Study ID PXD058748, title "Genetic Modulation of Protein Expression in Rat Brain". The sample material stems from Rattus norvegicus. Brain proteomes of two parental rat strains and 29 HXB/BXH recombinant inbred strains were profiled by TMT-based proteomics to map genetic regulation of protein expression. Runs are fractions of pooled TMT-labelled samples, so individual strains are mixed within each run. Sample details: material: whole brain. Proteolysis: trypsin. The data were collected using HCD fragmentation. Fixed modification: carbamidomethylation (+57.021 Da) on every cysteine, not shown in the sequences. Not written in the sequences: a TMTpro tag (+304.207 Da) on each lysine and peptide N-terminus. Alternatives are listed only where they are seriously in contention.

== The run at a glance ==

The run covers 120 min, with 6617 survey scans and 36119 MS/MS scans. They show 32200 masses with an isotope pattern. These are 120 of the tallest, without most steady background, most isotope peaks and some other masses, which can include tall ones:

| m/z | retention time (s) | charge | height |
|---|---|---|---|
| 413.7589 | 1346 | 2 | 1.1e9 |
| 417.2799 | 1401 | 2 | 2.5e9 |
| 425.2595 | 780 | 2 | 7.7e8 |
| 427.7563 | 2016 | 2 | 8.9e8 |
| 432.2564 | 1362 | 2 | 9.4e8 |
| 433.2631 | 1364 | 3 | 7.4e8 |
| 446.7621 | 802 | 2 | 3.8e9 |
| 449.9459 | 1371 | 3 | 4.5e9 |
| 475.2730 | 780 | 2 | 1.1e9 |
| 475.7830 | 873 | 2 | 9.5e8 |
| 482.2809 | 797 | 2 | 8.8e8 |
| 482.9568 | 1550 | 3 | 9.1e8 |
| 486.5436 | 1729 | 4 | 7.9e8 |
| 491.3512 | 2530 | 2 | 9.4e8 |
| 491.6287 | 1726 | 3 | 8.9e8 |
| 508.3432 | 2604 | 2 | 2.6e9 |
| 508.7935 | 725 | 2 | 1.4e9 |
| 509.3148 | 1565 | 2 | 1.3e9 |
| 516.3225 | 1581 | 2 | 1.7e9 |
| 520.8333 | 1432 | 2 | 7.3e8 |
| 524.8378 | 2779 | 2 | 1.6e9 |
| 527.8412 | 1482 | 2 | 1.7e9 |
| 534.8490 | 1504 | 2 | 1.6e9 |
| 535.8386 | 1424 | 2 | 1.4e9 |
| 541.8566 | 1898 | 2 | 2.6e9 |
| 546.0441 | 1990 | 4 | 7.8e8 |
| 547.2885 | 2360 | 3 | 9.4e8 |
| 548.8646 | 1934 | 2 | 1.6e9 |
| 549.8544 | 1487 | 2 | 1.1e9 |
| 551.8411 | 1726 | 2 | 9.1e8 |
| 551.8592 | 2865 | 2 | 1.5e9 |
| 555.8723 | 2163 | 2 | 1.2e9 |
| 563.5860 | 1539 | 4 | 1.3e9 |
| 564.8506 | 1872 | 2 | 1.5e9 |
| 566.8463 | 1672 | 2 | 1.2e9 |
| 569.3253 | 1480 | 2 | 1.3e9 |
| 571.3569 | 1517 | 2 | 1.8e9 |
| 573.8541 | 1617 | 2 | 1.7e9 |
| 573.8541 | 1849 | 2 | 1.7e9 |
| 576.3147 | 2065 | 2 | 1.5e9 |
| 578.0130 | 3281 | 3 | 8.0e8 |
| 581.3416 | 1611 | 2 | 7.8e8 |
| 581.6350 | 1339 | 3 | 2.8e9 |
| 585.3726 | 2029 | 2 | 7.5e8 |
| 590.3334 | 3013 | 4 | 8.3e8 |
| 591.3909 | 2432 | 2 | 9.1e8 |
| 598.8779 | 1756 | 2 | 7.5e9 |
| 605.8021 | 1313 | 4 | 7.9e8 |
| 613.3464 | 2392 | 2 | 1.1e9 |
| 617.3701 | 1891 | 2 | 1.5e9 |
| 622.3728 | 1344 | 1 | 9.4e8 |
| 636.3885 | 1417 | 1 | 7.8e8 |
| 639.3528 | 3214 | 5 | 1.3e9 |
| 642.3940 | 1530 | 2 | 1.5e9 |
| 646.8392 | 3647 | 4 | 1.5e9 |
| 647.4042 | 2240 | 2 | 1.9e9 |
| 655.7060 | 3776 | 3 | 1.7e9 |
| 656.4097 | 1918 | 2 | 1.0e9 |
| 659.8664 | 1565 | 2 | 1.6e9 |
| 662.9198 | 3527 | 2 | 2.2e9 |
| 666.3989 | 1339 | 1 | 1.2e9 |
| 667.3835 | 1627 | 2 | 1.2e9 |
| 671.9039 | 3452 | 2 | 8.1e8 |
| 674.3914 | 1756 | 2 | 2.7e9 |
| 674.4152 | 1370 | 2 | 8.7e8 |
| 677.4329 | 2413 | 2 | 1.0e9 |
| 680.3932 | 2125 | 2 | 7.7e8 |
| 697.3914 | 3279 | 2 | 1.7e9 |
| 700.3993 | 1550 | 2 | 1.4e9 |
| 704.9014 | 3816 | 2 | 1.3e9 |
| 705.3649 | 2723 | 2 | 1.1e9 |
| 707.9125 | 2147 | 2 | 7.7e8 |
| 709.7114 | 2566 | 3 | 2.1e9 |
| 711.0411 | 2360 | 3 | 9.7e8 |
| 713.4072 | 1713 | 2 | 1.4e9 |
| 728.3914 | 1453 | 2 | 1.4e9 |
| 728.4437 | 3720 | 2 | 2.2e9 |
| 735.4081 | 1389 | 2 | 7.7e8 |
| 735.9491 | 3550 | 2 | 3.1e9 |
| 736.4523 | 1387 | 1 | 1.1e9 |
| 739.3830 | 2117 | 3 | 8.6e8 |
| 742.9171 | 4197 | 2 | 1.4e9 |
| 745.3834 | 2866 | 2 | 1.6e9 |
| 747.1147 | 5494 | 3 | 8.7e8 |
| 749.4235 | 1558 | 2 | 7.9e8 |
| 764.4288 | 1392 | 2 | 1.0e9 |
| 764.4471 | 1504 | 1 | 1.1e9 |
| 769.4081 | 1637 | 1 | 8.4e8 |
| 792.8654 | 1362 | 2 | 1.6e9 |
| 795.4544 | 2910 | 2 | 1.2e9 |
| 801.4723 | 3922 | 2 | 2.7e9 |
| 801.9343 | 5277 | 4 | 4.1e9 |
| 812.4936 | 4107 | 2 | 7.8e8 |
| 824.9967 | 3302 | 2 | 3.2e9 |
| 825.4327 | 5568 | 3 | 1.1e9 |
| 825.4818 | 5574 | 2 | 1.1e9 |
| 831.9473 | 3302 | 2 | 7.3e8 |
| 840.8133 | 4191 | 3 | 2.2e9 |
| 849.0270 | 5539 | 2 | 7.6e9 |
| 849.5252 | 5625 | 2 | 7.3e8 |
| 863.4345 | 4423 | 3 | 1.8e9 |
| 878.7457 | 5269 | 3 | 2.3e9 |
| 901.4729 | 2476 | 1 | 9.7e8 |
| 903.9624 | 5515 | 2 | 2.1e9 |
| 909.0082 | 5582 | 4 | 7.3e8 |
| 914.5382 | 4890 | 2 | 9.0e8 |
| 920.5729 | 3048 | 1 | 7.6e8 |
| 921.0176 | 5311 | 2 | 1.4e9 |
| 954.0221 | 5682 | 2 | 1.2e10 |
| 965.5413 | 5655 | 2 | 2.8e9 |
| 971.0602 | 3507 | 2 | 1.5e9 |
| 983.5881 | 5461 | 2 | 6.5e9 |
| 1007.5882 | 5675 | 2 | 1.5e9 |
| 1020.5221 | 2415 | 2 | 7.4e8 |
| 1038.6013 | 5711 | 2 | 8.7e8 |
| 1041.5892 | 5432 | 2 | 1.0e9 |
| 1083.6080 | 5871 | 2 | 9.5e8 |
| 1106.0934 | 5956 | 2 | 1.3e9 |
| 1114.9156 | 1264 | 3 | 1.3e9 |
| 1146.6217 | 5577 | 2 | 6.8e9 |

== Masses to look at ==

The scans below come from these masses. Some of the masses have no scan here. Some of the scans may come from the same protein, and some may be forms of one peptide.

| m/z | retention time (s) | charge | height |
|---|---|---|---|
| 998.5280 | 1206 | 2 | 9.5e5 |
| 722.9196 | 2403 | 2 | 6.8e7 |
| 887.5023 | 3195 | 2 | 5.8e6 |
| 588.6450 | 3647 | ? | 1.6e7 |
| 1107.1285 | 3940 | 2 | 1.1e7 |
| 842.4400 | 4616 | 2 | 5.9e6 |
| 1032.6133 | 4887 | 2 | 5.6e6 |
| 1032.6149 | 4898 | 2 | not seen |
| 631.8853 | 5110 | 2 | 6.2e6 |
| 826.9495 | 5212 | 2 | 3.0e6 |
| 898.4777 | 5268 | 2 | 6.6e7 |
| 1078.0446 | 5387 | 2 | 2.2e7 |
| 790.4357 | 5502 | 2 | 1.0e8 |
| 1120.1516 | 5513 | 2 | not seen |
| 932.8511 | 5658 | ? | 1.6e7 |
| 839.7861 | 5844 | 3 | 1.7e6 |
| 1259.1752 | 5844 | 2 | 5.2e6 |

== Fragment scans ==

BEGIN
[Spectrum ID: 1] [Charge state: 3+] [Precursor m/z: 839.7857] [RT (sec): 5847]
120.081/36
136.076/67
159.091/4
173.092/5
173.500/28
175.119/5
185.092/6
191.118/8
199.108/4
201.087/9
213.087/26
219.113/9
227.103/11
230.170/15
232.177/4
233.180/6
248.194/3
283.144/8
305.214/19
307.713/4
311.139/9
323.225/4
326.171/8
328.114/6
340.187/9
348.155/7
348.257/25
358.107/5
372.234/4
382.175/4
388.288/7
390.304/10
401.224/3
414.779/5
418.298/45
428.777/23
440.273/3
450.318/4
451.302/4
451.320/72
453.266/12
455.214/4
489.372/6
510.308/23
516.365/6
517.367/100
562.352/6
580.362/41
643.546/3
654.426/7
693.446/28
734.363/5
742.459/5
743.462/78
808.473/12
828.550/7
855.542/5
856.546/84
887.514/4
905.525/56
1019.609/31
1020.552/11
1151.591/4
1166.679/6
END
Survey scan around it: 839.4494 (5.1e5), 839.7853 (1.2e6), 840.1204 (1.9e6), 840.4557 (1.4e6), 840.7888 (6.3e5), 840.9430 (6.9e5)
Labelled peaks:
- b2+, 517.367
- b5+, 856.546
- b4+, 743.462
- y1+, 451.320
- Y immonium, 136.076
- y5+, 905.525
- b1+, 418.298
- y2+, 580.362
- F immonium, 120.081
- b6+, 1019.609
- y3+, 693.446
- internal DP, 213.087
- intact tag, 305.214
- y5++, 453.266
- y4+, 808.473
- internal PE, 227.103
- y6+, 1020.552
- a1+, 390.304
- internal AE, 201.087
- internal PEI, 340.187
- internal FA, 219.113
- internal YF, 311.139
- internal YF-CO, 283.144
- internal VPE, 326.171
- internal FA-CO, 191.118
- a5+, 828.550
- internal FAE, 348.155
- internal DPD, 328.114
- internal DP-CO, 185.092
- y2-H2O+, 562.352
- b7+, 1166.679
- a2+, 489.372
- internal AE-CO, 173.092
- internal YFA, 382.175
- y5-H2O+, 887.514
- y7+, 1151.591
- internal PE-CO, 199.108
- internal PDLE, 455.214
Candidates:
* LVPEIYFAEMDPDLEK (99%)
From: E3 ubiquitin-protein ligase (Ubr1, D5MTG9)

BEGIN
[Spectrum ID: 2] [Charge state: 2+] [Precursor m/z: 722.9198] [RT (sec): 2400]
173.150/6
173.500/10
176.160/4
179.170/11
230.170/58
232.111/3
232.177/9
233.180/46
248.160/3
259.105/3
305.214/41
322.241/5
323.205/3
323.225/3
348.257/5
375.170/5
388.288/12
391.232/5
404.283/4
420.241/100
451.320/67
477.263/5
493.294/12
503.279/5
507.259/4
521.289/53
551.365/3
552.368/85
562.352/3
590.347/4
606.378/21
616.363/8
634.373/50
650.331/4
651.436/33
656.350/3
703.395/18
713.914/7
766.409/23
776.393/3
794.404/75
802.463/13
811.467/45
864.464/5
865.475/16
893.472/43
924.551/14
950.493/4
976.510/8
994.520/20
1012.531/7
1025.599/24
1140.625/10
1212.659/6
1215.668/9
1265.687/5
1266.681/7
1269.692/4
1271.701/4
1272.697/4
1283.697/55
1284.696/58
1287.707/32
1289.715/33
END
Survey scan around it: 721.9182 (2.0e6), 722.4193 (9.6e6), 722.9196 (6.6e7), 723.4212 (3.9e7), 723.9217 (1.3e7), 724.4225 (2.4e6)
Labelled peaks:
- b1+, 420.241
- y2+, 552.368
- b4+, 794.404
- y1+, 451.320
- b2+, 521.289
- b3+, 634.373
- y4+, 811.467
- b5+, 893.472
- intact tag, 305.214
- y3+, 651.436
- y6+, 1025.599
- a4+, 766.409
- a3+, 606.378
- b6+, 994.520
- a5+, 865.475
- y5+, 924.551
- a2+, 493.294
- b3-H2O+, 616.363
- b6-H2O+, 976.510
- precursor-H2O++, 713.914
- internal TLC, 375.170
- b2-H2O+, 503.279
- b4-H2O+, 776.393
Candidates:
* DTLCVTK (99%)
From: Anillin, actin binding protein (Anln, A0A8I6AE50)

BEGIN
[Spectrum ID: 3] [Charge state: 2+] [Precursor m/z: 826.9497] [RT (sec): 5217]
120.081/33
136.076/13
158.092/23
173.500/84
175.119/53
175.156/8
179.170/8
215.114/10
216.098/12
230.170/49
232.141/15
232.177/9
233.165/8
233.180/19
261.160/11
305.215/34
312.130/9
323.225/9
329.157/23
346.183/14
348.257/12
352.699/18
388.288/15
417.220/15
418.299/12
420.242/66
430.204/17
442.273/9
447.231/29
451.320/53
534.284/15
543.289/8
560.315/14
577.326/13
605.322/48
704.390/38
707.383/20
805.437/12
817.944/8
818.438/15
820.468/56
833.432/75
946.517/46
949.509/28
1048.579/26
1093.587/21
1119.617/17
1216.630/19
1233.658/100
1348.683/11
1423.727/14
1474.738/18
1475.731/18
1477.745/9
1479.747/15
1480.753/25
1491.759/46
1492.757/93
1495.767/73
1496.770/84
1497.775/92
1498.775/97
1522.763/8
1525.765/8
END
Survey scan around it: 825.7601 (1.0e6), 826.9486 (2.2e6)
Labelled peaks:
- y11+, 1233.658
- b5+, 833.432
- b1+, 420.242
- y7+, 820.468
- y1+, 175.119
- b3+, 605.322
- b6+, 946.517
- b4+, 704.390
- intact tag, 305.215
- F immonium, 120.081
- y4+, 447.231
- y8+, 949.509
- y9+, 1048.579
- y1-NH3+, 158.092
- y3-NH3+, 329.157
- b7+, 1093.587
- y6+, 707.383
- y11-NH3+, 1216.630
- y10+, 1119.617
- y4-NH3+, 430.204
- b2+, 534.284
- precursor-NH3++, 818.438
- y2+, 232.141
- y5+, 560.315
- y3+, 346.183
- a3+, 577.326
- a5+, 805.437
- internal TN, 216.098
- internal IF, 261.160
- y2-NH3+, 215.114
- y5-NH3+, 543.289
- internal IF-CO, 233.165
- precursor-H2O++, 817.944
Candidates:
* DNAVEIFLTNGR (99%)
From: Lysosomal-trafficking regulator (Lyst, A0A8I6B436)

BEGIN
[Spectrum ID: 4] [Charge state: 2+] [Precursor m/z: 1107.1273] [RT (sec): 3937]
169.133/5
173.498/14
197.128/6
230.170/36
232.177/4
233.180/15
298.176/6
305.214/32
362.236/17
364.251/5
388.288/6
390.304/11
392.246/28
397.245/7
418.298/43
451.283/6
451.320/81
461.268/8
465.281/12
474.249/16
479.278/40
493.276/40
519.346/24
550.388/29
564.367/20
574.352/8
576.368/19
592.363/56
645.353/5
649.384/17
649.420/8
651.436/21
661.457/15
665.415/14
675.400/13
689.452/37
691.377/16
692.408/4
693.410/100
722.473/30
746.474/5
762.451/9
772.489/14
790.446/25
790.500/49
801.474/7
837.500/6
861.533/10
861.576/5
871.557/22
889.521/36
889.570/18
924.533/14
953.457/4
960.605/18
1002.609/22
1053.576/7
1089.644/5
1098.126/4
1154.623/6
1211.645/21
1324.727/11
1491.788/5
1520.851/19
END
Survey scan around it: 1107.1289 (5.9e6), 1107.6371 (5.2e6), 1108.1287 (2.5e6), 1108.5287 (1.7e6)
Labelled peaks:
- b4+, 693.410
- y1+, 451.320
- b3+, 592.363
- b2+, 479.278
- intact tag, 305.214
- y4+, 722.473
- y2+, 550.388
- b1+, 392.246
- b7+, 1002.609
- y9+, 1211.645
- y3+, 651.436
- a3+, 564.367
- y12+, 1520.851
- a4+, 665.415
- y6+, 924.533
- b4-H2O+, 675.400
- y10+, 1324.727
- b3-H2O+, 574.352
- b2-H2O+, 461.268
- y7+, 1053.576
- y8+, 1154.623
- a2+, 451.283
- y5+, 837.500
- internal PV, 197.128
- internal TPV, 298.176
- internal PV-CO, 169.133
- b12+, 1491.788
- a1+, 364.251
- precursor-H2O++, 1098.126
Candidates:
* SSLTPVLGTESDATVK (99%)
From: Myosin light chain kinase, smooth muscle (Mylk, D3ZFU9)

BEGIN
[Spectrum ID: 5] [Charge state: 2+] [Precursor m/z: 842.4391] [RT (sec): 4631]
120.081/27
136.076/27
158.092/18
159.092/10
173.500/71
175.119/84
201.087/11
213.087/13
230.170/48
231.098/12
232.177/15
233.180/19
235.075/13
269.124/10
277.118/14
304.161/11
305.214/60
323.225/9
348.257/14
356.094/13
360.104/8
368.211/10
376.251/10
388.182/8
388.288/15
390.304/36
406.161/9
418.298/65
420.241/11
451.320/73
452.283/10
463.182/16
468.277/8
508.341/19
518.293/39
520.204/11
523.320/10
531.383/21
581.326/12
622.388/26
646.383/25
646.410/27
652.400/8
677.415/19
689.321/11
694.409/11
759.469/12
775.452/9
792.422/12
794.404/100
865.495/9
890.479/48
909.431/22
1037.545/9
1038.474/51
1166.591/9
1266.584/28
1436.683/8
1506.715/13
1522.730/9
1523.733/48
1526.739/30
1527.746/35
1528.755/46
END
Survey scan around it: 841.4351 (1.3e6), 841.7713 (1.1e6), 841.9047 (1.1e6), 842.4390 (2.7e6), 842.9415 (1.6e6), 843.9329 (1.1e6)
Labelled peaks:
- y6+, 794.404
- y1+, 175.119
- b1+, 418.298
- intact tag, 305.214
- y8+, 1038.474
- b5+, 890.479
- y4+, 518.293
- a1+, 390.304
- y10+, 1266.584
- b3+, 646.410
- F immonium, 120.081
- y7+, 909.431
- b2+, 531.383
- y1-NH3+, 158.092
- internal FE, 277.118
- internal TE-H2O, 213.087
- internal TE, 231.098
- y2+, 304.161
- b4+, 775.452
- b7+, 1166.591
- b6+, 1037.545
- internal DED, 360.104
- y3-NH3+, 388.182
Candidates:
* IIDEDFELTER (99%)
From: Myosin light chain kinase, smooth muscle (Mylk, D3ZFU9)

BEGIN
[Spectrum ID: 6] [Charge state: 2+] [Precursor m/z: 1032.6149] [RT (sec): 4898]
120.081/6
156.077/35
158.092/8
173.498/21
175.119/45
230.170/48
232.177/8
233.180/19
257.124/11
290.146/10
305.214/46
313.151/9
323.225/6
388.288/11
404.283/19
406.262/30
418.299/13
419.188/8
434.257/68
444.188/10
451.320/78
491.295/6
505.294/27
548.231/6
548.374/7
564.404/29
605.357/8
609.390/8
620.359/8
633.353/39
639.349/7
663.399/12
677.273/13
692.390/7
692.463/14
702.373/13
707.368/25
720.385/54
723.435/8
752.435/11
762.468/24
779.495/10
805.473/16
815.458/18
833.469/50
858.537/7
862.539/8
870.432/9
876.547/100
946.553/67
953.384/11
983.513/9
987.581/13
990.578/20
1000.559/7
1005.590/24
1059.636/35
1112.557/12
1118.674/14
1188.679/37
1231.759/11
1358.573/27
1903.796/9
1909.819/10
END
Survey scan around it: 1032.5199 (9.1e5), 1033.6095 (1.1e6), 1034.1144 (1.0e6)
Labelled peaks:
- y5+, 876.547
- y1+, 451.320
- b1+, 434.257
- b6+, 946.553
- b4+, 720.385
- b5+, 833.469
- intact tag, 305.214
- b3+, 633.353
- b8+, 1188.679
- b7+, 1059.636
- a1+, 406.262
- y2+, 564.404
- b2+, 505.294
- y6+, 1005.590
- y4-NH3+, 762.468
- b5-H2O+, 815.458
- a5+, 805.473
- y7+, 1118.674
- y3+, 692.463
- b4-H2O+, 702.373
- y6-H2O+, 987.581
- y8+, 1231.759
- y4+, 779.495
- internal PSQ, 313.151
- a3+, 605.357
- y5-H2O+, 858.537
- a4+, 692.390
Candidates:
* EAQSILLEPSQLK (99%)
From: Lysosomal-trafficking regulator (Lyst, A0A8I6B436)
Probable second peptide in the scan: TWDYLEFEEEEDR/2 at m/z 1032.97, with y1+ 175.119, y2+ 290.146, y3+ 419.188, y4+ 548.231, y5+ 677.273, b3+ 707.368, b4+ 870.432, y7+ 953.384, b5+ 983.513, b6+ 1112.557, y10+ 1358.573

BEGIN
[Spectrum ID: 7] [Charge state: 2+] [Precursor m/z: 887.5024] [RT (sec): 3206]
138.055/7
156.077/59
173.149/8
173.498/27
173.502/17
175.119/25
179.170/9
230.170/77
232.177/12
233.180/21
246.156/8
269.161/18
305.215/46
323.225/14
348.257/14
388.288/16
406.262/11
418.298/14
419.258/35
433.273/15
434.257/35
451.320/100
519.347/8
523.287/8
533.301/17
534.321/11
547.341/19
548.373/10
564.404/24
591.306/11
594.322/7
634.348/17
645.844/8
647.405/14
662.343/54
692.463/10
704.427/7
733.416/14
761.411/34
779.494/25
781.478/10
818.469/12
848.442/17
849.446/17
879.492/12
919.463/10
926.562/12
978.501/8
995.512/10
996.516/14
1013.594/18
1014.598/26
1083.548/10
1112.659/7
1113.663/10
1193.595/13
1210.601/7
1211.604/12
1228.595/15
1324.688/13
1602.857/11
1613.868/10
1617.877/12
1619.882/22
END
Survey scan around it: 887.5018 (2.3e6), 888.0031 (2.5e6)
Labelled peaks:
- y1+, 451.320
- b3+, 662.343
- intact tag, 305.215
- b1+, 419.258
- b4+, 761.411
- y4+, 779.494
- y2+, 564.404
- y6+, 1013.594
- b5+ iso1, 849.446
- b2+, 533.301
- b5+, 848.442
- a3+, 634.348
- a4+, 733.416
- y5+, 926.562
- b6+, 995.512
- y3+, 692.463
- b8+, 1210.601
- y7+, 1112.659
Candidates:
* NNEVSFSQIK (99%)
From: protein-tyrosine-phosphatase (Ptprj, A0A0G2JXZ9)

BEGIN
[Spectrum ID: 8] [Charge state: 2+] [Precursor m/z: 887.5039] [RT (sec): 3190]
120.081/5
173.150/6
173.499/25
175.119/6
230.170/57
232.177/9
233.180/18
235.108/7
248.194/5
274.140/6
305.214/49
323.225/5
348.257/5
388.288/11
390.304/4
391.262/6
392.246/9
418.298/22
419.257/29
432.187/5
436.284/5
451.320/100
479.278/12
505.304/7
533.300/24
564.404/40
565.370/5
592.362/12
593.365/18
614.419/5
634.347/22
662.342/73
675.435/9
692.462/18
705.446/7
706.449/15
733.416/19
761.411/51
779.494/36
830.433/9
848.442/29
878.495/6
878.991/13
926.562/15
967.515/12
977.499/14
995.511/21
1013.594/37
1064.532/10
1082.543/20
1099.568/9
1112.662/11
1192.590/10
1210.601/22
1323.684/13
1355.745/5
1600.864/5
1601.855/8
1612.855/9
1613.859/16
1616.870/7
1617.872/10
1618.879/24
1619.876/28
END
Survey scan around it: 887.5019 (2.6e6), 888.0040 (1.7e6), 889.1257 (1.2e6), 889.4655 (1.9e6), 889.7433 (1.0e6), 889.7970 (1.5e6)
The same precursor as scan 7 and at about the same time. The peaks in common include that scan's b8+, y1+, y2+, y3+, y4+, y5+, y6+ and y7+.
Labelled peaks:
- y1+, 451.320
- b3+, 662.342
- b4+, 761.411
- intact tag, 305.214
- y2+, 564.404
- y6+, 1013.594
- y4+, 779.494
- b1+, 419.257
- b5+, 848.442
- b2+, 533.300
- a3+, 634.347
- b8+, 1210.601
- b6+, 995.511
- b7+, 1082.543
- a4+, 733.416
- y3+, 692.462
- y5+, 926.562
- b6-H2O+, 977.499
- b9+, 1323.684
- precursor-NH3++, 878.991
- a6+, 967.515
- y7+, 1112.662
- b7-H2O+, 1064.532
- b8-H2O+, 1192.590
- b5-H2O+, 830.433
- y3-NH3+, 675.435
- a2+, 505.304
- internal SF, 235.108
- a1+, 391.262
- precursor-H2O++, 878.495
- y9+, 1355.745
- F immonium, 120.081
Candidates:
* NNEVSFSQIK (99%)
From: protein-tyrosine-phosphatase (Ptprj, A0A0G2JXZ9)

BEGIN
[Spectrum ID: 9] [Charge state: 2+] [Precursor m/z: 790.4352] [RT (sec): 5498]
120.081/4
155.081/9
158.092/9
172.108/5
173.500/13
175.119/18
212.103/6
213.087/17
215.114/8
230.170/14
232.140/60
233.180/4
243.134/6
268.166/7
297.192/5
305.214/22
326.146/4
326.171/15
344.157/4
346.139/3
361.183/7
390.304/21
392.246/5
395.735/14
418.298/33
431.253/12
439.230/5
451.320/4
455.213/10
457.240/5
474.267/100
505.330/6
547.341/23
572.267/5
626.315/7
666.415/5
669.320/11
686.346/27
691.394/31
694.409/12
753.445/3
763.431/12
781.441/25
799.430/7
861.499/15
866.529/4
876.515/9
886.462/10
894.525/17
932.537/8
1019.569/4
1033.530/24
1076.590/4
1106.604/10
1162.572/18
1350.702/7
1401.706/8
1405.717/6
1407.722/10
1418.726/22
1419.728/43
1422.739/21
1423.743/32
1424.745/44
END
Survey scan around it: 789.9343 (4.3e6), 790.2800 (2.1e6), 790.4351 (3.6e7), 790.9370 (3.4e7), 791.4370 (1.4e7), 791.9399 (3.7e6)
Labelled peaks:
- y4+, 474.267
- y2+, 232.140
- b1+, 418.298
- y6+, 686.346
- b4+, 781.441
- y9+, 1033.530
- b2+, 547.341
- intact tag, 305.214
- a1+, 390.304
- y10+, 1162.572
- y1+, 175.119
- internal PD, 213.087
- b5+, 894.525
- internal LPD, 326.171
- b4-H2O+, 763.431
- b3+, 694.409
- y6-NH3+, 669.320
- y8+, 886.462
- internal PDLE, 455.213
- b7+, 1106.604
- b5-H2O+, 876.515
- y1-NH3+, 158.092
- y2-NH3+, 215.114
- y3+, 361.183
- y7+, 799.430
- internal LE, 243.134
- y5-NH3+, 572.267
- a3+, 666.415
- y4-NH3+, 457.240
- F immonium, 120.081
- y3-NH3+, 344.157
- a5+, 866.529
- a4+, 753.445
Candidates:
* IEFSLPDLEGR (99%)
From: 26S proteasome regulatory subunit 7 (Psmc2, Q63347)

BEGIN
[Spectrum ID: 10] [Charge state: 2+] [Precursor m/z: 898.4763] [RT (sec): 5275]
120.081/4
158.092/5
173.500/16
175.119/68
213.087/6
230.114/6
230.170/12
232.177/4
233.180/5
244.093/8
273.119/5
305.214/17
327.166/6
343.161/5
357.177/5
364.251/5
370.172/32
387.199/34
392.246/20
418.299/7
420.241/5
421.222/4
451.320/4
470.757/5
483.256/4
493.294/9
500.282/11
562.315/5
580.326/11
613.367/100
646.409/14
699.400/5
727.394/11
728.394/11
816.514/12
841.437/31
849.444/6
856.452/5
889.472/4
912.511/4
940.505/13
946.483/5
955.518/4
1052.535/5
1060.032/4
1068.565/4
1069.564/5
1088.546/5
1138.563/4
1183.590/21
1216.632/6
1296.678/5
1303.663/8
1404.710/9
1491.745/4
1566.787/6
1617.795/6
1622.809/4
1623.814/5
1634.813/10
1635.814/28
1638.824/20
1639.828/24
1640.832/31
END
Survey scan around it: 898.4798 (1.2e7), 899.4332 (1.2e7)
Labelled peaks:
- y5+, 613.367
- y1+, 175.119
- y3+, 387.199
- y3-NH3+, 370.172
- b5+, 841.437
- b8+, 1183.590
- b1+, 392.246
- intact tag, 305.214
- b6+, 940.505
- y4+, 500.282
- b3+, 580.326
- y6+, 728.394
- b4+, 727.394
- b2+, 493.294
- y12+, 1404.710
- y11+, 1303.663
- internal QD, 244.093
- internal PD, 213.087
- y10+, 1216.632
- y1-NH3+, 158.092
- internal VQD, 343.161
- internal QDL, 357.177
- b9+, 1296.678
- y9-NH3+, 1052.535
- y9+, 1069.564
- a4+, 699.400
- y2-NH3+, 273.119
- a1+, 364.251
- y7+, 856.452
- b3-H2O+, 562.315
- y4-NH3+, 483.256
- y8+, 955.518
- precursor-H2O++, 889.472
- b7+, 1068.565
- F immonium, 120.081
- a6+, 912.511
Candidates:
* STSFNVQDLLPDR (99%)
From: Myosin light chain kinase, smooth muscle (Mylk, D3ZFU9)

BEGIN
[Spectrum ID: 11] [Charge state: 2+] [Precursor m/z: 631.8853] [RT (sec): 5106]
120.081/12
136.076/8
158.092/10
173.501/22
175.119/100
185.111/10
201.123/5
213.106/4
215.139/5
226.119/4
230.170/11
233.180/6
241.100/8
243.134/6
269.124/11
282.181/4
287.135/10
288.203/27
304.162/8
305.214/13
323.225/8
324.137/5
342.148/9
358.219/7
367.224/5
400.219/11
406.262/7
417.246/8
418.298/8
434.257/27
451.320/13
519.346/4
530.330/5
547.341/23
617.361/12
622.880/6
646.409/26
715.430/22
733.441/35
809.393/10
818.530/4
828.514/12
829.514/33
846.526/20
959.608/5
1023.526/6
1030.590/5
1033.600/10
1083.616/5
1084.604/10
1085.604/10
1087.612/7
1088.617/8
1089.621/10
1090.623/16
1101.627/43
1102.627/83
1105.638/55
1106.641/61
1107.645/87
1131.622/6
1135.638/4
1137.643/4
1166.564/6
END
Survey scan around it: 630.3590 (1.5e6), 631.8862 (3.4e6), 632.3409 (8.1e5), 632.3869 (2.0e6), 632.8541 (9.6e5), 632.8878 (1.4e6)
Labelled peaks:
- y1+, 175.119
- b4+, 733.441
- y7+, 829.514
- b1+, 434.257
- b3+, 646.409
- b2+, 547.341
- b4-H2O+, 715.430
- b5+, 846.526
- intact tag, 305.214
- y5+, 617.361
- b5-H2O+, 828.514
- y3-NH3+, 400.219
- y1-NH3+, 158.092
- y2-NH3+, 287.135
- y3+, 417.246
- y2+, 304.162
- a1+, 406.262
- precursor-H2O++, 622.880
- b6+, 959.608
- y4+, 530.330
- a2+, 519.346
- a5+, 818.530
Candidates:
* ELVSLLER (99%)
From: RING finger protein 150 (Rnf150, D3ZV56)

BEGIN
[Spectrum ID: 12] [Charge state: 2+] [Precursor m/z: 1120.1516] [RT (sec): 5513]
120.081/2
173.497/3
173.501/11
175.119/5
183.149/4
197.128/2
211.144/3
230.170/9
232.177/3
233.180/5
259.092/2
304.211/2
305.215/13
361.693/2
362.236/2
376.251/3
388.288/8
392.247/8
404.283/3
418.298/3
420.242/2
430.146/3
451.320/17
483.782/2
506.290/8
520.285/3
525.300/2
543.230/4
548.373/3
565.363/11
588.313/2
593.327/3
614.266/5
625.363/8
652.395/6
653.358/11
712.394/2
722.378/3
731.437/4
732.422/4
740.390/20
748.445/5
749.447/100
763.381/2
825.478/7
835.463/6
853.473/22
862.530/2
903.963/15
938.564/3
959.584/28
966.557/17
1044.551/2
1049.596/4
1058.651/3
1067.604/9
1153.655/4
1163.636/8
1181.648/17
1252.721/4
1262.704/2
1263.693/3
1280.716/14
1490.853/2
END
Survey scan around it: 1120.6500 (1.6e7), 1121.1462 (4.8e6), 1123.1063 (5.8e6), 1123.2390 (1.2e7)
Labelled peaks:
- y4+, 749.447
- y6+, 959.584
- b5+, 853.473
- b4+, 740.390
- b6+, 966.557
- b8+, 1181.648
- y1+, 451.320
- b9+, 1280.716
- intact tag, 305.215
- y2+, 565.363
- b3+, 653.358
- b7+, 1067.604
- a3+, 625.363
- b1+, 392.247
- b2+, 506.290
- b8-H2O+, 1163.636
- a5+, 825.478
- y3+, 652.395
- b5-H2O+, 835.463
- a9+, 1252.721
- a8+, 1153.655
- internal PI-CO, 183.149
- y4-H2O+, 731.437
- y4-NH3+, 732.422
- b7-H2O+, 1049.596
- b4-H2O+, 722.378
- y7+, 1058.651
- internal PI, 211.144
- b9-NH3+, 1263.693
- a6+, 938.564
- y5+, 862.530
- b11+, 1490.853
- a4+, 712.394
- internal VP, 197.128
- F immonium, 120.081
- b9-H2O+, 1262.704
Candidates:
* SNFSLLTNVPIPSNK (99%)
From: 3',5'-cyclic-AMP phosphodiesterase 4A (Pde4a, P54748)

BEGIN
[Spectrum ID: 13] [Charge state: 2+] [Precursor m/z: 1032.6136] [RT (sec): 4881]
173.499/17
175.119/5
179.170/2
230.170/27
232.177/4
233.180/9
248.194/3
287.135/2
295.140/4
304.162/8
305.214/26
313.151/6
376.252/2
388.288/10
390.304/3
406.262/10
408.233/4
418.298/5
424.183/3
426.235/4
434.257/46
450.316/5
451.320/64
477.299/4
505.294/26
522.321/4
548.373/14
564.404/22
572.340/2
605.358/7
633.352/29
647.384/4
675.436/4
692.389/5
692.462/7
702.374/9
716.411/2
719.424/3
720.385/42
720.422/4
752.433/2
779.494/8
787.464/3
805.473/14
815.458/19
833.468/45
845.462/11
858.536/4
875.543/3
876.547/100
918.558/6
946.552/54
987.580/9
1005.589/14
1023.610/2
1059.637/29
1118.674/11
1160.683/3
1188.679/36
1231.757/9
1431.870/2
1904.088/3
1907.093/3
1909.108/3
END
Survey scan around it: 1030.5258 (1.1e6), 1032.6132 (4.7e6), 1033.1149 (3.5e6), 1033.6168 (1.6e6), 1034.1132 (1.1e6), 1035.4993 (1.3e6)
Same precursor as scan 6 and at about the same time. Recurring here: scan 6's y1+, y2+, y3+, y4+, y5+, y6+, y7+ and y8+.
Labelled peaks:
- y5+, 876.547
- y1+, 451.320
- b6+, 946.552
- b1+, 434.257
- b5+, 833.468
- b4+, 720.385
- b8+, 1188.679
- b3+, 633.352
- b7+, 1059.637
- intact tag, 305.214
- b2+, 505.294
- y2+, 564.404
- b5-H2O+, 815.458
- y6+, 1005.589
- a5+, 805.473
- y7+, 1118.674
- a1+, 406.262
- b4-H2O+, 702.374
- y6-H2O+, 987.580
- y8+, 1231.757
- y4+, 779.494
- a3+, 605.358
- y3+, 692.462
- internal PSQ, 313.151
- a6+, 918.558
- a4+, 692.389
- internal PSQ-H2O, 295.140
- a2+, 477.299
- y5-H2O+, 858.536
- y3-NH3+, 675.436
- internal PSQL, 426.235
- a8+, 1160.683
- internal AQS, 287.135
- precursor-H2O++, 1023.610
- y10+, 1431.870
Candidates:
* EAQSILLEPSQLK (99%)
From: Lysosomal-trafficking regulator (Lyst, A0A8I6B436)

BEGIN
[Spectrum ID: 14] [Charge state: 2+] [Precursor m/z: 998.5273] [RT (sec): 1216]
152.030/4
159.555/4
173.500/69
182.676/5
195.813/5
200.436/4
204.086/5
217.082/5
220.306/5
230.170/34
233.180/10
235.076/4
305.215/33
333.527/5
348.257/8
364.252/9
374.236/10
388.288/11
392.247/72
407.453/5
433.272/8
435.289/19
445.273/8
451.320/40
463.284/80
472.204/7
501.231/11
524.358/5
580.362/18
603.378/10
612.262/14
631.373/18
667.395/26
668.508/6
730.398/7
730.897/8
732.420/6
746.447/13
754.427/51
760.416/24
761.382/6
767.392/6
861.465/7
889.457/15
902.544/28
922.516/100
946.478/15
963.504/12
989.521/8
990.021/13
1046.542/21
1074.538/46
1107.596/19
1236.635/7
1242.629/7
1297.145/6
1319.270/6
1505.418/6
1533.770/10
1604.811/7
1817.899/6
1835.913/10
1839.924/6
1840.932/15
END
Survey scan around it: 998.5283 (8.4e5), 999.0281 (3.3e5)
Labelled peaks:
- y6+, 922.516
- b2+, 463.284
- b1+, 392.247
- y4+, 754.427
- b8+, 1074.538
- y1+, 451.320
- intact tag, 305.215
- y3+, 667.395
- b5+, 760.416
- a8+, 1046.542
- y8+, 1107.596
- a2+, 435.289
- b4+, 631.373
- y2+, 580.362
- b6+, 889.457
- b7+, 946.478
- internal PAEEGQ, 612.262
- precursor-NH3++, 990.021
- y12+, 1533.770
- a4+, 603.378
- a1+, 364.252
- b2-H2O+, 445.273
- precursor-H2O++, 989.521
- b10+, 1242.629
- y13+, 1604.811
- y9+, 1236.635
- internal PASSE, 472.204
- a6+, 861.465
- a5+, 732.420
- y12++, 767.392
- internal SE, 217.082
Candidates:
* SAPAEEGQPASSEK (99%)
From: Spermatogenesis associated, serine-rich 2 (Spats2, A0A8I6ANK6)

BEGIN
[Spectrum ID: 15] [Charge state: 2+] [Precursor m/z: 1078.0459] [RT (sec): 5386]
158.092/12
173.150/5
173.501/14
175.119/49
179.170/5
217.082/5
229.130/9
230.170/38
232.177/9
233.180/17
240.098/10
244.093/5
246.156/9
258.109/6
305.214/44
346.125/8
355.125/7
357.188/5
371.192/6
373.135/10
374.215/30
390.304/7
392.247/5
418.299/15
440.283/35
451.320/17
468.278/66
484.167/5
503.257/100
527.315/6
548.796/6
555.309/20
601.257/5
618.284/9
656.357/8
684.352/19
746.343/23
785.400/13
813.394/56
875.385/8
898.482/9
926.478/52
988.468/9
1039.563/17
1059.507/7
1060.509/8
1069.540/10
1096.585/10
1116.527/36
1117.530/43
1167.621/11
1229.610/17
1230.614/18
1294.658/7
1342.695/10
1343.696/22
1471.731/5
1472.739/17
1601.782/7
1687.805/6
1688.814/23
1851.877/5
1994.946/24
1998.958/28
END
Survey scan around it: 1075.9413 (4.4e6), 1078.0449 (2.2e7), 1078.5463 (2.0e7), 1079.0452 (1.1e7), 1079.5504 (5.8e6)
Labelled peaks:
- y4+, 503.257
- b1+, 468.278
- b4+, 813.394
- b5+, 926.478
- y1+, 175.119
- intact tag, 305.214
- y10+ iso1, 1117.530
- y10+, 1116.527
- a1+, 440.283
- y3+, 374.215
- y6+, 746.343
- b2+, 555.309
- b3+, 684.352
- y11+ iso1, 1230.614
- b6+, 1039.563
- y11+, 1229.610
- a4+, 785.400
- y1-NH3+, 158.092
- b8+, 1167.621
- b7+, 1096.585
- precursor-NH3++, 1069.540
- y12+, 1342.695
- internal EQD, 373.135
- internal EQ-H2O, 240.098
- y2-NH3+, 229.130
- y5+, 618.284
- y8+, 988.468
- y2+, 246.156
- a5+, 898.482
- y7+, 875.385
- y9+ iso1, 1060.509
- a3+, 656.357
- internal SEE, 346.125
- y9+, 1059.507
- internal EQD-H2O, 355.125
- internal EQ, 258.109
- a2+, 527.315
- y15+, 1687.805
- internal LEQ, 371.192
- y3-NH3+, 357.188
- internal SE, 217.082
- internal QD, 244.093
- y13+, 1471.731
- y5-NH3+, 601.257
Candidates:
* YSEELIGALEQDEQAR (99%)
From: Plexin-A2 (Plxna2, D3ZWP6)

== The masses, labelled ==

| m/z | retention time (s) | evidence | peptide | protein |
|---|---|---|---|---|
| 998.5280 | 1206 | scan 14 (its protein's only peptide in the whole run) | SAPAEEGQPASSEK | Spats2 (rests on one peptide) |
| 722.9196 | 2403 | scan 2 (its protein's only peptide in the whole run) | DTLCVTK | Anln (rests on one peptide) |
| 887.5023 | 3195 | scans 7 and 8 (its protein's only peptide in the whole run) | NNEVSFSQIK | Ptprj (rests on one peptide) |
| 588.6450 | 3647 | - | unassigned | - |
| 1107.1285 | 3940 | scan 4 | SSLTPVLGTESDATVK | Mylk |
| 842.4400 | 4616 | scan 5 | IIDEDFELTER | Mylk |
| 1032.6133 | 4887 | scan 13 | EAQSILLEPSQLK | Lyst |
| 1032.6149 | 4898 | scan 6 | EAQSILLEPSQLK | Lyst |
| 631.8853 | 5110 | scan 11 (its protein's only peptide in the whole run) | ELVSLLER | Rnf150 (rests on one peptide) |
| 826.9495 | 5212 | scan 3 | DNAVEIFLTNGR | Lyst |
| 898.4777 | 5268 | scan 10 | STSFNVQDLLPDR | Mylk |
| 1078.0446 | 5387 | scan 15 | YSEELIGALEQDEQAR | Plxna2 |
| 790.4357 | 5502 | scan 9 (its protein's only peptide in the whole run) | IEFSLPDLEGR | Psmc2 (rests on one peptide) |
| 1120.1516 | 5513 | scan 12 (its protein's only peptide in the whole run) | SNFSLLTNVPIPSNK | Pde4a (rests on one peptide) |
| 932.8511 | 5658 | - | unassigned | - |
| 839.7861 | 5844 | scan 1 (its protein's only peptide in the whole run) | LVPEIYFAEMDPDLEK | Ubr1 (rests on one peptide) |
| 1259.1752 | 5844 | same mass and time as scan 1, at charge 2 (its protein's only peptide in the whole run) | LVPEIYFAEMDPDLEK | Ubr1 (rests on one peptide) |

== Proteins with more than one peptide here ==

- Scans 3, 6 and 13: 2 peptides of Lysosomal-trafficking regulator (Lyst, A0A8I6B436). These scans cover residues 1770-1782 and 3123-3134 of its 3840 residues.
- Scans 4, 5 and 10: 3 peptides of Myosin light chain kinase, smooth muscle (Mylk, D3ZFU9). These scans cover residues 1251-1266, 1429-1441 and 1593-1603 of its 1961 residues.